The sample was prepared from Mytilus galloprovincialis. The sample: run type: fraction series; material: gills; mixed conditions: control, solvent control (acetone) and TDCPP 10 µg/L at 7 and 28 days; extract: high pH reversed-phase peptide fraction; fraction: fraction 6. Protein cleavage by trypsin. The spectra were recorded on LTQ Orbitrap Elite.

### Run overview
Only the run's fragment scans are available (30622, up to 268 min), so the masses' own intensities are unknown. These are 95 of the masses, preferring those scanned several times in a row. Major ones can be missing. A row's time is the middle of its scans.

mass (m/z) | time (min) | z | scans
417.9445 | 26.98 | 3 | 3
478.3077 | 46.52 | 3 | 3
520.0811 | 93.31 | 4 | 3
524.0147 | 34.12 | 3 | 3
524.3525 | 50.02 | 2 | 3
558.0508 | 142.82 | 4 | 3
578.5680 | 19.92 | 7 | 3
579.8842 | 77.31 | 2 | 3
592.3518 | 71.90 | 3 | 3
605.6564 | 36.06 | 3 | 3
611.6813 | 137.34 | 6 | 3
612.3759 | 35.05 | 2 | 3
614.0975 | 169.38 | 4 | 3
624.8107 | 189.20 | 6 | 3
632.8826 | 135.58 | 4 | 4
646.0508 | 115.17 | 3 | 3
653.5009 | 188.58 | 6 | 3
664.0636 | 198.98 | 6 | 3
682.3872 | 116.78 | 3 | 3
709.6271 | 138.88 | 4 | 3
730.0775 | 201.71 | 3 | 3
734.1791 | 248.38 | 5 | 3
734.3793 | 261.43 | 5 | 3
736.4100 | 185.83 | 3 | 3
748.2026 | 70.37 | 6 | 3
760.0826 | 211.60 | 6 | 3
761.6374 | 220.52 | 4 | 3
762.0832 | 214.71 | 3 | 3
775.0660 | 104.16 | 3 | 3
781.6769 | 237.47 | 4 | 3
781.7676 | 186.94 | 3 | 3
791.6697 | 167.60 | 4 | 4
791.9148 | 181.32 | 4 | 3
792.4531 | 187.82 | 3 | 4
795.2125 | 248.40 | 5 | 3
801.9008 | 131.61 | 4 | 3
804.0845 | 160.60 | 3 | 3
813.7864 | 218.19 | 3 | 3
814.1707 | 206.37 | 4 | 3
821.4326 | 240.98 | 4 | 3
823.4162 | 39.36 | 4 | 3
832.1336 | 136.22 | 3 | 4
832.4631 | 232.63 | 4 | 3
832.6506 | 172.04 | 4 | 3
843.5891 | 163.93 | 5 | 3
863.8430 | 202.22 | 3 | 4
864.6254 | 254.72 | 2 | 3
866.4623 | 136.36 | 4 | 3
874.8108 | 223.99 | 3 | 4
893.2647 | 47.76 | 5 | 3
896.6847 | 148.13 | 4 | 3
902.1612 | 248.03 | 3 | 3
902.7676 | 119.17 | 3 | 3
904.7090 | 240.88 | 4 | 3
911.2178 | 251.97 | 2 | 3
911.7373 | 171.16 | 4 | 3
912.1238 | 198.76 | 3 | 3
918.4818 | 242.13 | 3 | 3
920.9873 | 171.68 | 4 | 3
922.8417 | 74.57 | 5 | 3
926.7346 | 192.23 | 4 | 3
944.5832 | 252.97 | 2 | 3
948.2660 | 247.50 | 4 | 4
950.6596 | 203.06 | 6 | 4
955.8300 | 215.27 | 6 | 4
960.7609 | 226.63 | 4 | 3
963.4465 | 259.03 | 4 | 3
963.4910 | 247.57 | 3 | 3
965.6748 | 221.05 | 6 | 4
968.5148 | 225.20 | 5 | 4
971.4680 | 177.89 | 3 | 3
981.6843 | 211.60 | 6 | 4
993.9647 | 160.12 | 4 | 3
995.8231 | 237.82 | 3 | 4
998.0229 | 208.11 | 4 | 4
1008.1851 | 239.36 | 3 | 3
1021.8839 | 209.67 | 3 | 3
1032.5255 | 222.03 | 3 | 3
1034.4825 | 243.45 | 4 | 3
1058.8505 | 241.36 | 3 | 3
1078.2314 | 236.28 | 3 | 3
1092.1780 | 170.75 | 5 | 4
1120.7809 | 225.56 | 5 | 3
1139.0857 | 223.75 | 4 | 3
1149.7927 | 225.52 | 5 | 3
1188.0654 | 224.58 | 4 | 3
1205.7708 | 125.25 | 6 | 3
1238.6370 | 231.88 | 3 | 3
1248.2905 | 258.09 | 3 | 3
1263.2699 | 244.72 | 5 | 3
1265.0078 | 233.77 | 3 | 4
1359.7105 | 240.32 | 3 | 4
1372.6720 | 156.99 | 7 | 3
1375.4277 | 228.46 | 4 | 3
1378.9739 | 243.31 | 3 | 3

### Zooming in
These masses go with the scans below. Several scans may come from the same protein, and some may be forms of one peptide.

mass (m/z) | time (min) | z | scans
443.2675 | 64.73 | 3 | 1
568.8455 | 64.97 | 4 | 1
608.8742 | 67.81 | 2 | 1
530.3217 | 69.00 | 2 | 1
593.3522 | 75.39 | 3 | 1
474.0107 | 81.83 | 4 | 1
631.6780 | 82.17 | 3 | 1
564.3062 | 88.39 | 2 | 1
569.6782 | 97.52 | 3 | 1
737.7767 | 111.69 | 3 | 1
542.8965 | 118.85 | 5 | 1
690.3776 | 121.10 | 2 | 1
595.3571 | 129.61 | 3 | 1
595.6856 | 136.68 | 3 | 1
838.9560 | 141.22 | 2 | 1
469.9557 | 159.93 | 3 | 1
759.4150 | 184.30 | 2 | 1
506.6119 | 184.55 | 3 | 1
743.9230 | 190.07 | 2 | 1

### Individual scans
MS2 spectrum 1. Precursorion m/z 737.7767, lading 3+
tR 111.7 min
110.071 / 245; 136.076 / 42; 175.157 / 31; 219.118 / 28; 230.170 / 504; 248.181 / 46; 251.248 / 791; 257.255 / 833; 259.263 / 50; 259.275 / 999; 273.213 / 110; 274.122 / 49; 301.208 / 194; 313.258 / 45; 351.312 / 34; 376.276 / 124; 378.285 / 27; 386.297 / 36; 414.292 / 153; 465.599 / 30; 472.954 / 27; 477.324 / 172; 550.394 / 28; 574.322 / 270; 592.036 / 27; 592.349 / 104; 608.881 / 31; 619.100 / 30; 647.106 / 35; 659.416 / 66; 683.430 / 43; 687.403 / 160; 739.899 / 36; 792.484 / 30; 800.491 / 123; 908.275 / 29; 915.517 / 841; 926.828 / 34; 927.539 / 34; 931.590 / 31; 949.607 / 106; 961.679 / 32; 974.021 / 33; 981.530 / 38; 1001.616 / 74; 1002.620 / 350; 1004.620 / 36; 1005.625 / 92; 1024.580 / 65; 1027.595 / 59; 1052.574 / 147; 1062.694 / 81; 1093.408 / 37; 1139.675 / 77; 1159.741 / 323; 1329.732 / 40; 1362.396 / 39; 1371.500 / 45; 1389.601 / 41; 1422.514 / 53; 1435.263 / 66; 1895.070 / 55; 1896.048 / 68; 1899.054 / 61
First choice: [TMT6plex]-AIC[Carbamidomethyl]ILDHPIK[TMT6plex]DTK[TMT6plex] - confident, 99%
Peak annotations: y1 (376.276); y2 (477.324); y3 (592.349); y4 (949.607); y5 (1062.694); y6 (1159.741); b1 (301.208); b2 (414.292); b3 (574.322); b4 (687.403); b5 (800.491); b6 (915.517); b7 (1052.574); y4-H2O (931.590); a1 (273.213); a2 (386.297); a4 (659.416); a7 (1024.580); int(PIK[TMT6plex]D) (683.430); imm(H) (110.071); intact tag (230.170)

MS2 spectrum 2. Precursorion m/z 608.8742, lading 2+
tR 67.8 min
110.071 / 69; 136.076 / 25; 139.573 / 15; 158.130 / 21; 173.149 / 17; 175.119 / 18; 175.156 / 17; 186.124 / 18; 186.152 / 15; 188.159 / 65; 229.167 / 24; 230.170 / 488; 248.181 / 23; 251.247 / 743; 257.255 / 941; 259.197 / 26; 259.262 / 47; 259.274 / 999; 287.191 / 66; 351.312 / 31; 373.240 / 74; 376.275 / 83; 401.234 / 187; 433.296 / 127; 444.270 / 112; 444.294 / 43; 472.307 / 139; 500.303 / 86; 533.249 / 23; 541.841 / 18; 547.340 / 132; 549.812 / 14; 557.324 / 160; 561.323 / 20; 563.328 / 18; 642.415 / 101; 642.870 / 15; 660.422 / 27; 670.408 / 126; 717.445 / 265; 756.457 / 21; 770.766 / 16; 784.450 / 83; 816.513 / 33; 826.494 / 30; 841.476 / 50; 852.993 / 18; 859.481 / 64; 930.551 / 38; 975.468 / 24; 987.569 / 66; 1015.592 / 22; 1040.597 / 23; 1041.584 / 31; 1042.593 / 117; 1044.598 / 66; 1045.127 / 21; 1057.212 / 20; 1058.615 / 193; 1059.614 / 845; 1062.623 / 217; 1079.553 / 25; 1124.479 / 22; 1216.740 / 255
First choice: [TMT6plex]-GNVGLNGK[TMT6plex] - confident, 99%
Peak annotations: y1 (376.275); y2 (433.296); y3 (547.340); y4 (660.422); y5 (717.445); y6 (816.513); y7 (930.551); b1 (287.191); b2 (401.234); b3 (500.303); b4 (557.324); b5 (670.408); b6 (784.450); b7 (841.476); y4-H2O (642.415); a1 (259.197); a2 (373.240); a3 (472.307); a6 (756.457); prec (1216.740); intact tag (230.170)

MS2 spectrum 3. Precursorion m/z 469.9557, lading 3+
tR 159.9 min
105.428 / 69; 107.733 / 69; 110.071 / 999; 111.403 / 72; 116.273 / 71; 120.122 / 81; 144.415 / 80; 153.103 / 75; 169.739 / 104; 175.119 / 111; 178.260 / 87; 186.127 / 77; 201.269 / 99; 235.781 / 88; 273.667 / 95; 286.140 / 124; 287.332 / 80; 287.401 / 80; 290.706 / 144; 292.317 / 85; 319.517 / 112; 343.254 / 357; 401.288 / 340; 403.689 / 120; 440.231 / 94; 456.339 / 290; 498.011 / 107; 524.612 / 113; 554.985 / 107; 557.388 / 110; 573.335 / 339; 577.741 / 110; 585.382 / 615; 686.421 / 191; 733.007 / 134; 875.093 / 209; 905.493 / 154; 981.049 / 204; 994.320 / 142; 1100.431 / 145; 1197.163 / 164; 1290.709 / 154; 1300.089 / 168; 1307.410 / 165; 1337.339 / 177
First choice: [TMT6plex]-LLEHLGDILR - confident, 99%
Peak annotations: y1 (175.119); y3 (401.288); y5 (573.335); y6 (686.421); b1 (343.254); b2 (456.339); b3 (585.382); a3 (557.388); int(LGD) (286.140); imm(H) (110.071)

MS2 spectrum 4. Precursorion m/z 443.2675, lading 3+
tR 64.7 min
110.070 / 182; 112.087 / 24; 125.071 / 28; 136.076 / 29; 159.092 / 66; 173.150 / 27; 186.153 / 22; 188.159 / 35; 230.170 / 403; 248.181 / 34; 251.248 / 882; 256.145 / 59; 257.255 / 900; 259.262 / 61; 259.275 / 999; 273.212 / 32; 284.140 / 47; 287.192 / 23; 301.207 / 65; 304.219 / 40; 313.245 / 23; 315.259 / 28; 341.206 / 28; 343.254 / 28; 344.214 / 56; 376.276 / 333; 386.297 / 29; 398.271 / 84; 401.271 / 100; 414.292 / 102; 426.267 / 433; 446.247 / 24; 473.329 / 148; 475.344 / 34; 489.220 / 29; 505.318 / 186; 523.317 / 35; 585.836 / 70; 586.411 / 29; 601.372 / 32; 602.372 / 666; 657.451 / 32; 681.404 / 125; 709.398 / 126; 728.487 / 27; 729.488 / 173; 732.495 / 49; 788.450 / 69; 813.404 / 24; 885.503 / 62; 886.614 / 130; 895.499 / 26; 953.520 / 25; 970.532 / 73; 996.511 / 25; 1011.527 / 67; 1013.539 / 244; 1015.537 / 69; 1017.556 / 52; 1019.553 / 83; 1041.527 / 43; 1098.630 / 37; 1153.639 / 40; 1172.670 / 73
First choice: [TMT6plex]-GRPWPEK[TMT6plex] - confident, 99%
Peak annotations: y1 (376.276); y2 (505.318); y3 (602.372); y4 (788.450); y5 (885.503); b1 (287.192); b2-NH3 (426.267); b3-NH3 (523.317); b4-NH3 (709.398); imm(R-NH3) (112.087); imm(W) (159.092); intact tag (230.170)

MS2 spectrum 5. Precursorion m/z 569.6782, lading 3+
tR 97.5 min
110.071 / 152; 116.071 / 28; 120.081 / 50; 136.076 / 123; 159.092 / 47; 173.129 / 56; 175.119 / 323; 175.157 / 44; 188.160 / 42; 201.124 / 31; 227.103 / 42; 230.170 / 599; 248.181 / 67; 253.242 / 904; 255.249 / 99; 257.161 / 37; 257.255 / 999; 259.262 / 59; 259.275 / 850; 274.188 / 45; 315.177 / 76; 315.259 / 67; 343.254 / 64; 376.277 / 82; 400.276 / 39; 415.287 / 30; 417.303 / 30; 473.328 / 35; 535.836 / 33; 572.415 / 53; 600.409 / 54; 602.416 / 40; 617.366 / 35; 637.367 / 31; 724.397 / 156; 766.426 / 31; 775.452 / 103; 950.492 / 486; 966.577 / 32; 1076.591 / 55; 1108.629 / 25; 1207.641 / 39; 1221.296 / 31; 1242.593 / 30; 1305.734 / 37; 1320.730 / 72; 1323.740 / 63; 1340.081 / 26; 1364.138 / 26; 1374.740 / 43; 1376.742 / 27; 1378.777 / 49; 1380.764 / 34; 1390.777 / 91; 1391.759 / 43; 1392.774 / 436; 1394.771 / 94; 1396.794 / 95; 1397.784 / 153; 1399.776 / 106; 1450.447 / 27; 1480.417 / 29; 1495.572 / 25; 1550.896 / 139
First choice: [TMT6plex]-LGK[TMT6plex]PESYVTVR - confident, 99%
Peak annotations: y1 (175.119); y2 (274.188); y5 (637.367); y6 (724.397); y8 (950.492); b1 (343.254); b2 (400.276); b6++ (535.836); b7++ (617.366); y2-NH3 (257.161); a1 (315.259); imm(Y) (136.076); intact tag (230.170)

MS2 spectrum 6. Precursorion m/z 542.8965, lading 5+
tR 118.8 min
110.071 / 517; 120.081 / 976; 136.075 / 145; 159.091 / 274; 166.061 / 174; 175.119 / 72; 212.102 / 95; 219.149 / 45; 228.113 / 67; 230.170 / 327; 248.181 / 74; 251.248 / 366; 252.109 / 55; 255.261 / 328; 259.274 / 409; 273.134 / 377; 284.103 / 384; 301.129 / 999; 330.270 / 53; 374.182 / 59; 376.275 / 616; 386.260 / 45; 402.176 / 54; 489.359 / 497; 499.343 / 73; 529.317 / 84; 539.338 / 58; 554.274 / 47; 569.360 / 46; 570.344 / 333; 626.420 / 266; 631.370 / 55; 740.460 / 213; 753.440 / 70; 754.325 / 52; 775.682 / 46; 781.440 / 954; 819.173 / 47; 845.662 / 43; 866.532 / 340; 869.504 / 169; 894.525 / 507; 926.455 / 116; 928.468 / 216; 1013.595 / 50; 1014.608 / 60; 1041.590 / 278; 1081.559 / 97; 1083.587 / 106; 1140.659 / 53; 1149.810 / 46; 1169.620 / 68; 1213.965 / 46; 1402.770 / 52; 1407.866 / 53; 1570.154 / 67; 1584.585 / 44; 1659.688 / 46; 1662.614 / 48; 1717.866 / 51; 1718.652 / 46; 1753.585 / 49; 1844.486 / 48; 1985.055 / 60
First choice: YHPDK[TMT6plex]PNIFVTGGWENHLK[TMT6plex] - probable, 90%
Peak annotations: y1 (376.275); y2 (489.359); y3 (626.420); y4 (740.460); y5 (869.504); y8 (1169.620); b2 (301.129); b7 (1081.559); a2 (273.134); int(PN) (212.102); int(NH) (252.109); int(TGGW) (402.176); int(K[TMT6plex]PN) (569.360); int(PDK[TMT6plex]) (570.344); int(PDK[TMT6plex]PN) (781.440); int(PDK[TMT6plex]PNI) (894.525); imm(H) (110.071); imm(F) (120.081); imm(Y) (136.075); imm(W) (159.091); intact tag (230.170)

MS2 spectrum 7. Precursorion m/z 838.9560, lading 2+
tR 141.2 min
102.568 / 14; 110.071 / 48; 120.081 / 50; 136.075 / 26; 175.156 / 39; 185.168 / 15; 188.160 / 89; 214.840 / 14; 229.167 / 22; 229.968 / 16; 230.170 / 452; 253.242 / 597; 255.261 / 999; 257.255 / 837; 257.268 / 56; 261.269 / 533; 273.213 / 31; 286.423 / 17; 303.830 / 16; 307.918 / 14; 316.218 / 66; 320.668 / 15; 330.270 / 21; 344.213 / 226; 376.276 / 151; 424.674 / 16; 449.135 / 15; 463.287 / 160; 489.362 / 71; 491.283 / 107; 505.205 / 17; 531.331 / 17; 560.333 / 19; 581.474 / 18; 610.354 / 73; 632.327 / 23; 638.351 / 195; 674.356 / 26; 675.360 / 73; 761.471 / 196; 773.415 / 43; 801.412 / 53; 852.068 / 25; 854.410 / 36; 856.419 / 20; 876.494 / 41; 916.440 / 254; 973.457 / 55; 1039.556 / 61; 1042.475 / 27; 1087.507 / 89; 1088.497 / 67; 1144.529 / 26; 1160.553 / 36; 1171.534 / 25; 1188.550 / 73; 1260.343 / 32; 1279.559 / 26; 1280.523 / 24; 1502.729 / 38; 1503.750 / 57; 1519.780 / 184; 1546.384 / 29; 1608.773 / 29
First choice: [TMT6plex]-NFFYDGNTLK[TMT6plex] - confident, 99%
Peak annotations: y1 (376.276); y2 (489.362); y5 (761.471); y6 (876.494); y7 (1039.556); b1 (344.213); b2 (491.283); b3 (638.351); b4 (801.412); b5 (916.440); b6 (973.457); b7 (1087.507); b8 (1188.550); b8-NH3 (1171.534); a1 (316.218); a2 (463.287); a3 (610.354); a4 (773.415); a8 (1160.553); imm(F) (120.081); imm(Y) (136.075); intact tag (230.170)

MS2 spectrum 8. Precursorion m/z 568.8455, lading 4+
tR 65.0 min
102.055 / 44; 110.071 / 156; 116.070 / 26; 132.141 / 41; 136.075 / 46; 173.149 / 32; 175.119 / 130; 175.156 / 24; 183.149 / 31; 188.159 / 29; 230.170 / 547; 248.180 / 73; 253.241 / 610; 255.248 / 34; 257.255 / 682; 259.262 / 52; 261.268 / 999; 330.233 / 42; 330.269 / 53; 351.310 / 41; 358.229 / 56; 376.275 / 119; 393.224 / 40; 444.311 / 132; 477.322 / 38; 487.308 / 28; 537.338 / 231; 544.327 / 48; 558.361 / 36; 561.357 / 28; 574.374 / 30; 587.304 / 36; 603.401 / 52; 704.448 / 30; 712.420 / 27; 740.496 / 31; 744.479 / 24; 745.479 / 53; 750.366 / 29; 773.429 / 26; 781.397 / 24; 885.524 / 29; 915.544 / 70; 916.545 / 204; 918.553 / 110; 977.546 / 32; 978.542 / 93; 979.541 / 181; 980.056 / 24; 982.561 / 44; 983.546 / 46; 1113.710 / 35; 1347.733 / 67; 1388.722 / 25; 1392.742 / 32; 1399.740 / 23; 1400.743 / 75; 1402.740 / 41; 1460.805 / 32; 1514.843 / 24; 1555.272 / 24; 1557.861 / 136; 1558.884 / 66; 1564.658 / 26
First choice: [TMT6plex]-QK[TMT6plex]PITSEQGEK[TMT6plex]LAR - probable, 90%
Peak annotations: y1 (175.119); y10 (1347.733); y11 (1460.805); y12 (1557.861); b1 (358.229); b6 (1113.710); y6-NH3 (885.524); a1 (330.233); imm(E) (102.055); intact tag (230.170)

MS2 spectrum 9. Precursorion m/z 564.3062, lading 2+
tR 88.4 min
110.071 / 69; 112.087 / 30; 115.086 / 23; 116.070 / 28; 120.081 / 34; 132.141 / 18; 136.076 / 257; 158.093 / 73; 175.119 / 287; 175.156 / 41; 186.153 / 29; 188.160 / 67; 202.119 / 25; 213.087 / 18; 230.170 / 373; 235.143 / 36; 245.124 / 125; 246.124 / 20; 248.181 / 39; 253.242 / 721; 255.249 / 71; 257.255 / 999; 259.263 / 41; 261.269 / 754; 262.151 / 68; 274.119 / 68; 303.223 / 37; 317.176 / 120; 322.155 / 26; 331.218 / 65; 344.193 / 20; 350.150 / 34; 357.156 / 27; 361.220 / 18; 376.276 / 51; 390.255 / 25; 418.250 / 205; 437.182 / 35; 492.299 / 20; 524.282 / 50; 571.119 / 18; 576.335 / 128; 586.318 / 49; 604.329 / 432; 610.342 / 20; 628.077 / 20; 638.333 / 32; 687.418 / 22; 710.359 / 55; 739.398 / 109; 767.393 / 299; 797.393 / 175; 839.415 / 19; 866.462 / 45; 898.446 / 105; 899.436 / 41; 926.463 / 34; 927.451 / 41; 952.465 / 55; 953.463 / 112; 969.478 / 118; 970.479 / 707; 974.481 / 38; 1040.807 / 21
First choice: [TMT6plex]-TSWYVSR - confident, 99%
Peak annotations: y1 (175.119); y2 (262.151); y3 (361.220); y4 (524.282); y5 (710.359); y6 (797.393); b1 (331.218); b2 (418.250); b3 (604.329); b4 (767.393); b5 (866.462); y1-NH3 (158.093); y2-NH3 (245.124); y3-NH3 (344.193); b3-H2O (586.318); a1 (303.223); a2 (390.255); a3 (576.335); a4 (739.398); int(SWY) (437.182); imm(R-NH3) (112.087); imm(Y) (136.076); intact tag (230.170)

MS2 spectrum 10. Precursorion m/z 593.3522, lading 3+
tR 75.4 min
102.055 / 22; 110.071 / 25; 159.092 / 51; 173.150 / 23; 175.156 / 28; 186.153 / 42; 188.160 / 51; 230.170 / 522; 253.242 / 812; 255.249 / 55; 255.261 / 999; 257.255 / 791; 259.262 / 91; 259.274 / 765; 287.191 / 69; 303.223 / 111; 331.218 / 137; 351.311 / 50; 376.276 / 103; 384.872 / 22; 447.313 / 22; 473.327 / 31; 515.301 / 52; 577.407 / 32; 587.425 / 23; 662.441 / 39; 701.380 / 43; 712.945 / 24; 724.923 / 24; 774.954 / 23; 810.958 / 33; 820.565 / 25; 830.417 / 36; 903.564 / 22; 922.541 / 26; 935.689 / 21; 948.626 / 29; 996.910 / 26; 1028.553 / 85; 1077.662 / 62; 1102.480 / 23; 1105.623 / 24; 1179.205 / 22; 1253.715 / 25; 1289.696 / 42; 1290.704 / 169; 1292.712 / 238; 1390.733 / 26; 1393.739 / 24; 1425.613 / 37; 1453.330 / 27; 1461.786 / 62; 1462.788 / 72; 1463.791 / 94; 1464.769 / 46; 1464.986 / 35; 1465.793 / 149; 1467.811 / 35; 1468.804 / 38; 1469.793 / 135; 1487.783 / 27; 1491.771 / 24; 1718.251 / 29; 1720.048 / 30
First choice: [TMT6plex]-TPSWEQSK[TMT6plex]K[TMT6plex] - probable, 90%
Peak annotations: y1 (376.276); y3 (820.565); y4 (948.626); y5 (1077.662); b1 (331.218); b3 (515.301); b4 (701.380); b5 (830.417); a1 (303.223); imm(E) (102.055); imm(W) (159.092); intact tag (230.170)

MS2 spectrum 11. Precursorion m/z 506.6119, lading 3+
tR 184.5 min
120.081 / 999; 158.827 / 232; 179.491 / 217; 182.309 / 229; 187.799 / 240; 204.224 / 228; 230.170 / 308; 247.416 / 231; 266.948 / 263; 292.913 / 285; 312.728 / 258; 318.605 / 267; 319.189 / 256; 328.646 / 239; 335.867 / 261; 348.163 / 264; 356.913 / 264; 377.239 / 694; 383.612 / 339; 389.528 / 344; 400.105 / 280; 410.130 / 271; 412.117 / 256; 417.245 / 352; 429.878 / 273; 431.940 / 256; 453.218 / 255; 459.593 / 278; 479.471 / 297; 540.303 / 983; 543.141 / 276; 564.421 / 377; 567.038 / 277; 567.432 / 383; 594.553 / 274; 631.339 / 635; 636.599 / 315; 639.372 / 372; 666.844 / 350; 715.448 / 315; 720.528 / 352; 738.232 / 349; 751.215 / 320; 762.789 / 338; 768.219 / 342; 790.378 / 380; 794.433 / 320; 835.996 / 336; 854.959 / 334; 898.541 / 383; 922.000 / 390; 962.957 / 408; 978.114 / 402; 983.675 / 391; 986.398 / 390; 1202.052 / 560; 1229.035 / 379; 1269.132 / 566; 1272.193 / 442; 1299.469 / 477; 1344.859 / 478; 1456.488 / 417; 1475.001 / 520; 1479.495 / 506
First choice: [TMT6plex]-FYVTFVDLER - probable, 95%
Peak annotations: y3 (417.245); y5 (631.339); b1 (377.239); b2 (540.303); b3 (639.372); imm(F) (120.081); intact tag (230.170)

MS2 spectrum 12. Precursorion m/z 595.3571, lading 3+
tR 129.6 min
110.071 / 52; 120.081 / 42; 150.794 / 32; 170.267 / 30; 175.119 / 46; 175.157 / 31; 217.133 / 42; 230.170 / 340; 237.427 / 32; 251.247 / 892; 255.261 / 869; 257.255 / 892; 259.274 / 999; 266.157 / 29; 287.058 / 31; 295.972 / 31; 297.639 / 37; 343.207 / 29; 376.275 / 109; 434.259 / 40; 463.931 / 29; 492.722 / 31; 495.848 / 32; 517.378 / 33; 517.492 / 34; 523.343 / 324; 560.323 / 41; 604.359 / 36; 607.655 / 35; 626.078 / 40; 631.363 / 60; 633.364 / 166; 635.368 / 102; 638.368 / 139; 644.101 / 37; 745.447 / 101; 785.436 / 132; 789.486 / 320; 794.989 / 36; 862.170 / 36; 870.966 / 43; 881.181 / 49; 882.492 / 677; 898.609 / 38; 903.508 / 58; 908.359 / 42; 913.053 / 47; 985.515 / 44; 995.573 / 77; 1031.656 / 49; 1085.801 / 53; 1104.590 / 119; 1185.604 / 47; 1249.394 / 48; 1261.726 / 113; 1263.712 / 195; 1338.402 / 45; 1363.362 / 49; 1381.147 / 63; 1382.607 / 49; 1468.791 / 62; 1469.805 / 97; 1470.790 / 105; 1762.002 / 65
First choice: [TMT6plex]-SK[TMT6plex]DIPFDFK[TMT6plex] - confident, 99%
Peak annotations: y1 (376.275); y2 (523.343); y3 (638.368); y4 (785.436); y5 (882.492); y6 (995.573); b3 (789.486); b7 (1261.726); b7++ (631.363); imm(F) (120.081); intact tag (230.170)

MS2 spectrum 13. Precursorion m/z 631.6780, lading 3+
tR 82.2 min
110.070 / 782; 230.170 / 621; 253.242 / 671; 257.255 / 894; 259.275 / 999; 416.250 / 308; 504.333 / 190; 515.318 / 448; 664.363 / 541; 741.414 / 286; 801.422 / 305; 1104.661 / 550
First choice: [TMT6plex]-WVPEITHHC[Carbamidomethyl]QK[TMT6plex] - confident, 99%
Peak annotations: y2 (504.333); y3 (664.363); y4 (801.422); b1 (416.250); b2 (515.318); b4 (741.414); imm(H) (110.070); intact tag (230.170)

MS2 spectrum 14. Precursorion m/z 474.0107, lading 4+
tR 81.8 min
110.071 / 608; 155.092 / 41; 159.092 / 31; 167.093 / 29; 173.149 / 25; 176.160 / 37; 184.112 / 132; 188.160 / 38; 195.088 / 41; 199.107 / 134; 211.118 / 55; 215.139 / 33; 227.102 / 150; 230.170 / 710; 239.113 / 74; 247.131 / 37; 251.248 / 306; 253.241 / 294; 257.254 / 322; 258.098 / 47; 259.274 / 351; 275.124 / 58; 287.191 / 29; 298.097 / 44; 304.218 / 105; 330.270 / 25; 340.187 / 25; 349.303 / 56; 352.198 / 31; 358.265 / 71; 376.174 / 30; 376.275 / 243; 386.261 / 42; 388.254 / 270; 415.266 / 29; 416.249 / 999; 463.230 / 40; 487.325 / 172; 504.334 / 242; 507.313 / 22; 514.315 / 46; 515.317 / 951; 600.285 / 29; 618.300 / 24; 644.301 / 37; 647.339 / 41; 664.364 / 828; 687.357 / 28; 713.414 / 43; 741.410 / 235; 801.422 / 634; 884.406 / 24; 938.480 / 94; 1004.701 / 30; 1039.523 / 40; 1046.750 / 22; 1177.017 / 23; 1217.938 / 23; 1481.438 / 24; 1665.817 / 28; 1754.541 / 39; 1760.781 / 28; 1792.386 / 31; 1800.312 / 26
Same neutral mass as scan 13, at another charge and at about the same time. Recurring here: that scan's b1, b2, b4, y2, y3 and y4.
First choice: [TMT6plex]-WVPEITHHC[Carbamidomethyl]QK[TMT6plex] - confident, 99%
Peak annotations: y1 (376.275); y2 (504.334); y3 (664.364); y4 (801.422); y5 (938.480); y6 (1039.523); b1 (416.249); b2 (515.317); b4 (741.410); y1-H2O (358.265); y3-NH3 (647.339); a1 (388.254); a2 (487.325); a4 (713.414); int(PE-CO) (199.107); int(TH-CO) (211.118); int(IT) (215.139); int(PE) (227.102); int(TH) (239.113); int(HH-CO) (247.131); int(HH) (275.124); int(HC[Carbamidomethyl]) (298.097); int(PEI) (340.187); int(ITH) (352.198); int(THH) (376.174); imm(H) (110.071); imm(W) (159.092); intact tag (230.170)

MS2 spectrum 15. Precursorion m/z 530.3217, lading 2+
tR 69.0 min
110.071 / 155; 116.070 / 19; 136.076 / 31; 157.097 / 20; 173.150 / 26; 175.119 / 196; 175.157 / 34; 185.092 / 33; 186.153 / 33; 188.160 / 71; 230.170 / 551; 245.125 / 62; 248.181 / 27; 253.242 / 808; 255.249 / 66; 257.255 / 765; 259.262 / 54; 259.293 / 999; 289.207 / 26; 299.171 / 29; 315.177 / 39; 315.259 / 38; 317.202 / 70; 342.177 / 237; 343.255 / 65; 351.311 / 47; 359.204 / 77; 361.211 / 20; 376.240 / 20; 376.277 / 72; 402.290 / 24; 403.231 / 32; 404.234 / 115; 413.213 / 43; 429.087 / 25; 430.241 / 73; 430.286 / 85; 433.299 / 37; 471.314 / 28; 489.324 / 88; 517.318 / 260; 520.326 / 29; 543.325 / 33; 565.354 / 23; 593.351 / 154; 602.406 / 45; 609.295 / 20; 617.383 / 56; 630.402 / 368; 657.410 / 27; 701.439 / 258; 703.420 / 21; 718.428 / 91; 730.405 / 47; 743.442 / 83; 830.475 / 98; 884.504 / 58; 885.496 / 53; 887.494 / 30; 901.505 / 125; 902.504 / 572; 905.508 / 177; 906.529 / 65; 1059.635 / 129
First choice: [TMT6plex]-SSILAPSR - confident, 99%
Peak annotations: y1 (175.119); y3 (359.204); y4 (430.241); y5 (543.325); y7 (743.442); b1 (317.202); b2 (404.234); b3 (517.318); b4 (630.402); b5 (701.439); y2-NH3 (245.125); y3-NH3 (342.177); y4-NH3 (413.213); a1 (289.207); a2 (376.240); a3 (489.324); a4 (602.406); prec (1059.635); intact tag (230.170)
Probable second peptide in the scan: [TMT6plex]-TVYHIQPSGK[TMT6plex]/3 at m/z 529.98, with y1 (376.277); b2 (430.286); y2 (433.299); y3 (520.326); b3 (593.351); y4 (617.383); b4 (730.405)

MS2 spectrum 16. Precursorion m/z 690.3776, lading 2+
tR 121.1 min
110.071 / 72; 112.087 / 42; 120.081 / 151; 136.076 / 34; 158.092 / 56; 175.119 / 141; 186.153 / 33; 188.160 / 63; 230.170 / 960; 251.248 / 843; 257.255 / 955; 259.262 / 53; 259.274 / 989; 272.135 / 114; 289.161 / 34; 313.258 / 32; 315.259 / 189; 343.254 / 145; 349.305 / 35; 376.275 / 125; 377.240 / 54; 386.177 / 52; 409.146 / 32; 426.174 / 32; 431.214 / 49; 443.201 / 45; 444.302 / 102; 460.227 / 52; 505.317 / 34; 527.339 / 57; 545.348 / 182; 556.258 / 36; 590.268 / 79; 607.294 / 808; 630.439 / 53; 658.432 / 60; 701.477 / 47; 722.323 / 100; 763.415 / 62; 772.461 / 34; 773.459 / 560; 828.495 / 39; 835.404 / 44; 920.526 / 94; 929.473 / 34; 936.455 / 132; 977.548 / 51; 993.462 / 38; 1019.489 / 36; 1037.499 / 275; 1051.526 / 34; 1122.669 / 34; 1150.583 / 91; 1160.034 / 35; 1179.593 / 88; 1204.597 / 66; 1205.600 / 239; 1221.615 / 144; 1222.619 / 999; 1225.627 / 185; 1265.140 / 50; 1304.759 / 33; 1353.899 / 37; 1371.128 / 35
First choice: [TMT6plex]-LTTIDFGNNR - confident, 99%
Peak annotations: y1 (175.119); y2 (289.161); y4 (460.227); y5 (607.294); y6 (722.323); y7 (835.404); y8 (936.455); y9 (1037.499); b1 (343.254); b2 (444.302); b3 (545.348); b4 (658.432); b5 (773.459); b6 (920.526); b7 (977.548); y1-NH3 (158.092); y2-NH3 (272.135); y3-NH3 (386.177); y4-NH3 (443.201); y5-NH3 (590.268); y9-H2O (1019.489); b3-H2O (527.339); a1 (315.259); a4 (630.439); int(TTID) (431.214); imm(R-NH3) (112.087); imm(F) (120.081); intact tag (230.170)

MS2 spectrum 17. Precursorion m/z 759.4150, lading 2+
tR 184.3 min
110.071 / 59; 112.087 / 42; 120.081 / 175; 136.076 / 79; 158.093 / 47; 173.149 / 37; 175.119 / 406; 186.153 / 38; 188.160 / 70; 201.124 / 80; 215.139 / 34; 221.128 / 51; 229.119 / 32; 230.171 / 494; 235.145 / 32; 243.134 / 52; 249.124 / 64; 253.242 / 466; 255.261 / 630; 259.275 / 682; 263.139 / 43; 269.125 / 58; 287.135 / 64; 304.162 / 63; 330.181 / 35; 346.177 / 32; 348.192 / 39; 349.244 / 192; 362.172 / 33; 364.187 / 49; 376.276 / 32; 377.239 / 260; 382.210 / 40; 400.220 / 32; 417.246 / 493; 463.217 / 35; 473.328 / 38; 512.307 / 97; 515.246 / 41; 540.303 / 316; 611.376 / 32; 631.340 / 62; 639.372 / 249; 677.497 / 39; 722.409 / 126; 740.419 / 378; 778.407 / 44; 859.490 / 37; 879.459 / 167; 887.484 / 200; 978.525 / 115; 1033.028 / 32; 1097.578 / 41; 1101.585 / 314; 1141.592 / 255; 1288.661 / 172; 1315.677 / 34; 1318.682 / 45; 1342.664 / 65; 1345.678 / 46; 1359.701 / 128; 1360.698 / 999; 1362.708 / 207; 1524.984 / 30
Same neutral mass as scan 11, in a different charge state and at about the same time. The peaks in common include scan 11's b1, b2, b3, y3 and y5.
First choice: [TMT6plex]-FYVTFVDLER - confident, 99%
Peak annotations: y1 (175.119); y2 (304.162); y3 (417.246); y5 (631.340); y6 (778.407); y7 (879.459); y8 (978.525); y9 (1141.592); b1 (377.239); b2 (540.303); b3 (639.372); b4 (740.419); b5 (887.484); b7 (1101.585); y1-NH3 (158.093); y2-NH3 (287.135); y3-NH3 (400.220); y4-NH3 (515.246); b4-H2O (722.409); a1 (349.244); a2 (512.307); a3 (611.376); a5 (859.490); int(VT) (201.124); int(LE-CO) (215.139); int(TF-CO) (221.128); int(DL) (229.119); int(YV-CO) (235.145); int(LE) (243.134); int(TF) (249.124); int(YV) (263.139); int(VTF-H2O) (330.181); int(YVT-H2O) (346.177); int(VTF) (348.192); int(FVD) (362.172); int(YVT) (364.187); int(TFVD) (463.217); imm(R-NH3) (112.087); imm(F) (120.081); imm(Y) (136.076); intact tag (230.171)

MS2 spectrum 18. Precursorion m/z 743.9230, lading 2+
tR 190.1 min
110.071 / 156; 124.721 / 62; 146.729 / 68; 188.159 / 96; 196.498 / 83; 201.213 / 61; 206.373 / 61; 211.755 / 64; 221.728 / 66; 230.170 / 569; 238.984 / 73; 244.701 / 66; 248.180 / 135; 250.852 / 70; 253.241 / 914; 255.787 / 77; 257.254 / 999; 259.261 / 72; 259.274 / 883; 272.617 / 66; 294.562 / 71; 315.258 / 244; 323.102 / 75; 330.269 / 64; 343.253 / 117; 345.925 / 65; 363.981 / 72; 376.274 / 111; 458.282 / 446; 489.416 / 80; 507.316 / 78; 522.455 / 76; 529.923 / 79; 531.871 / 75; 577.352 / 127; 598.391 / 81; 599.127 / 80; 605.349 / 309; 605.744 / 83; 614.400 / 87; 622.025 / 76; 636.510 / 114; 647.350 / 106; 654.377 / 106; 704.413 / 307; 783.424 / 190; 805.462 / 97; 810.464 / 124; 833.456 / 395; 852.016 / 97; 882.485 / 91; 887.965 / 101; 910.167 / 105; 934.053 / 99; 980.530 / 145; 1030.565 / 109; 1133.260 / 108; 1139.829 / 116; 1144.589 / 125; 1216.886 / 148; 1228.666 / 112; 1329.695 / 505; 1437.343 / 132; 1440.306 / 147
First choice: [TMT6plex]-IDFVEFMK[TMT6plex] - confident, 99%
Peak annotations: y1 (376.274); y2 (507.316); y3 (654.377); y4 (783.424); y5 (882.485); y7 (1144.589); b1 (343.253); b2 (458.282); b3 (605.349); b4 (704.413); b5 (833.456); b6 (980.530); a1 (315.258); a3 (577.352); a5 (805.462); intact tag (230.170)

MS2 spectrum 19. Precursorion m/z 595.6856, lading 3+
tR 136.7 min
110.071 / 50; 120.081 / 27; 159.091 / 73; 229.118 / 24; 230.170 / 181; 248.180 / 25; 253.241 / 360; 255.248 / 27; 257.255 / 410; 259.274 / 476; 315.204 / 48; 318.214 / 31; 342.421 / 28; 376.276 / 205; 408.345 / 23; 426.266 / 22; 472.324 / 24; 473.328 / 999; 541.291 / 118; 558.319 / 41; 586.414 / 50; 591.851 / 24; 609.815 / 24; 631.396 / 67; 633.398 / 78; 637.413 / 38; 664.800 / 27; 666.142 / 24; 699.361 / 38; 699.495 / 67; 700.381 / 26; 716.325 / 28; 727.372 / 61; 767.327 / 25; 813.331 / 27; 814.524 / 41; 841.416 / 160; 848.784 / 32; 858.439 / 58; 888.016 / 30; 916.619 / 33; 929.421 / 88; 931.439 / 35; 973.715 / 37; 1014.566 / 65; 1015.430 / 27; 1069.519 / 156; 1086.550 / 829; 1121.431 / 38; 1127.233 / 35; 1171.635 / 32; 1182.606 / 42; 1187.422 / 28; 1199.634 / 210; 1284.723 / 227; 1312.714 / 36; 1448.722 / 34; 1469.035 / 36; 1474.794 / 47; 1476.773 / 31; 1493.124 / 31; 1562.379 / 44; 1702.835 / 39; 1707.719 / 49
First choice: [TMT6plex]-GRDWNIDLIPK[TMT6plex] - confident, 99%
Peak annotations: y1 (376.276); y2 (473.328); y3 (586.414); y4 (699.495); y5 (814.524); b3 (558.319); b5 (858.439); b7 (1086.550); b8 (1199.634); b9 (1312.714); b2-NH3 (426.266); b3-NH3 (541.291); b4-NH3 (727.372); b5-NH3 (841.416); b7-NH3 (1069.519); b8-NH3 (1182.606); a8 (1171.635); a9 (1284.723); int(ID) (229.118); imm(W) (159.091); intact tag (230.170)

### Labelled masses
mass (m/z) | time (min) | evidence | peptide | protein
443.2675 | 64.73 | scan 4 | [TMT6plex]-GRPWPEK[TMT6plex] | Anaphase-promoting complex subunit 4-like WD40 domain-containing protein (A0A8B6BXY5)
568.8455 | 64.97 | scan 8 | [TMT6plex]-QK[TMT6plex]PITSEQGEK[TMT6plex]LAR | Cell division control protein 42 (A0A8B6BFM8)
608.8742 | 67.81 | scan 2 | [TMT6plex]-GNVGLNGK[TMT6plex] | L-dopachrome isomerase (A0A8B6E3V3)
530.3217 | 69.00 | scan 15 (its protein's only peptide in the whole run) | [TMT6plex]-SSILAPSR | Ran-binding protein 3 (A0A8B6GXA0) (rests on one peptide)
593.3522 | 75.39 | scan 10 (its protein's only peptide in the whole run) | [TMT6plex]-TPSWEQSK[TMT6plex]K[TMT6plex] | Dynein heavy chain coiled coil stalk domain-containing protein (A0A8B6CI07) (rests on one peptide)
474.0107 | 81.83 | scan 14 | [TMT6plex]-WVPEITHHC[Carbamidomethyl]QK[TMT6plex] | Cell division control protein 42 (A0A8B6BFM8)
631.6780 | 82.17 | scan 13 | [TMT6plex]-WVPEITHHC[Carbamidomethyl]QK[TMT6plex] | Cell division control protein 42 (A0A8B6BFM8)
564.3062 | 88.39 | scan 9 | [TMT6plex]-TSWYVSR | Uncharacterized protein (A0A8B6FBQ4)
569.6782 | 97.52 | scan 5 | [TMT6plex]-LGK[TMT6plex]PESYVTVR | L-dopachrome isomerase (A0A8B6E3V3)
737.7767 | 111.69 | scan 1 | [TMT6plex]-AIC[Carbamidomethyl]ILDHPIK[TMT6plex]DTK[TMT6plex] | Rab GDP dissociation inhibitor (A0A8B6BG90)
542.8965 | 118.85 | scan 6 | YHPDK[TMT6plex]PNIFVTGGWENHLK[TMT6plex] | Anaphase-promoting complex subunit 4-like WD40 domain-containing protein (A0A8B6BXY5)
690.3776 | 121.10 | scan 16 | [TMT6plex]-LTTIDFGNNR | Protein phosphatase 1 regulatory subunit 7 (A0A8B6H4S7)
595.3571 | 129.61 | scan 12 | [TMT6plex]-SK[TMT6plex]DIPFDFK[TMT6plex] | Anaphase-promoting complex subunit 4-like WD40 domain-containing protein (A0A8B6BXY5)
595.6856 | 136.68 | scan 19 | [TMT6plex]-GRDWNIDLIPK[TMT6plex] | Rab GDP dissociation inhibitor (A0A8B6BG90)
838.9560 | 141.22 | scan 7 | [TMT6plex]-NFFYDGNTLK[TMT6plex] | Uncharacterized protein (A0A8B6FBQ4)
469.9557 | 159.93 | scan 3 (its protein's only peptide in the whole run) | [TMT6plex]-LLEHLGDILR | MYND-type domain-containing protein (A0A8B6EJE9) (rests on one peptide)
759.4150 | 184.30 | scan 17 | [TMT6plex]-FYVTFVDLER | L-dopachrome isomerase (A0A8B6E3V3)
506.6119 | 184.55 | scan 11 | [TMT6plex]-FYVTFVDLER | L-dopachrome isomerase (A0A8B6E3V3)
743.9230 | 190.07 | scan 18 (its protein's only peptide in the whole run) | [TMT6plex]-IDFVEFMK[TMT6plex] | Rhomboid-related protein 1/2/3 (A0A8B6G0N7) (rests on one peptide)

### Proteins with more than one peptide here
- Scans 1 and 19: 2 peptides of Rab GDP dissociation inhibitor (MGAL_10B006587, A0A8B6BG90). These scans cover residues 68-78 and 299-311 of its 440 residues.
- Scans 2, 5, 11 and 17: 3 peptides of L-dopachrome isomerase (MGAL_10B024799, A0A8B6E3V3). These scans cover residues 31-41 and 94-111 of its 115 residues.
- Scans 4, 6 and 12: 3 peptides of Anaphase-promoting complex subunit 4-like WD40 domain-containing protein (MGAL_10B028271, A0A8B6BXY5). These scans cover residues 19-25, 191-209 and 261-269 of its 344 residues.
- Scans 7 and 9: 2 peptides of Uncharacterized protein (MGAL_10B075831, A0A8B6FBQ4). These scans cover residues 3-9 and 26-35 of its 164 residues.
- Scans 8, 13 and 14: 2 peptides of Cell division control protein 42 (MGAL_10B017043, A0A8B6BFM8). These scans cover residues 494-504 and 531-544 of its 588 residues.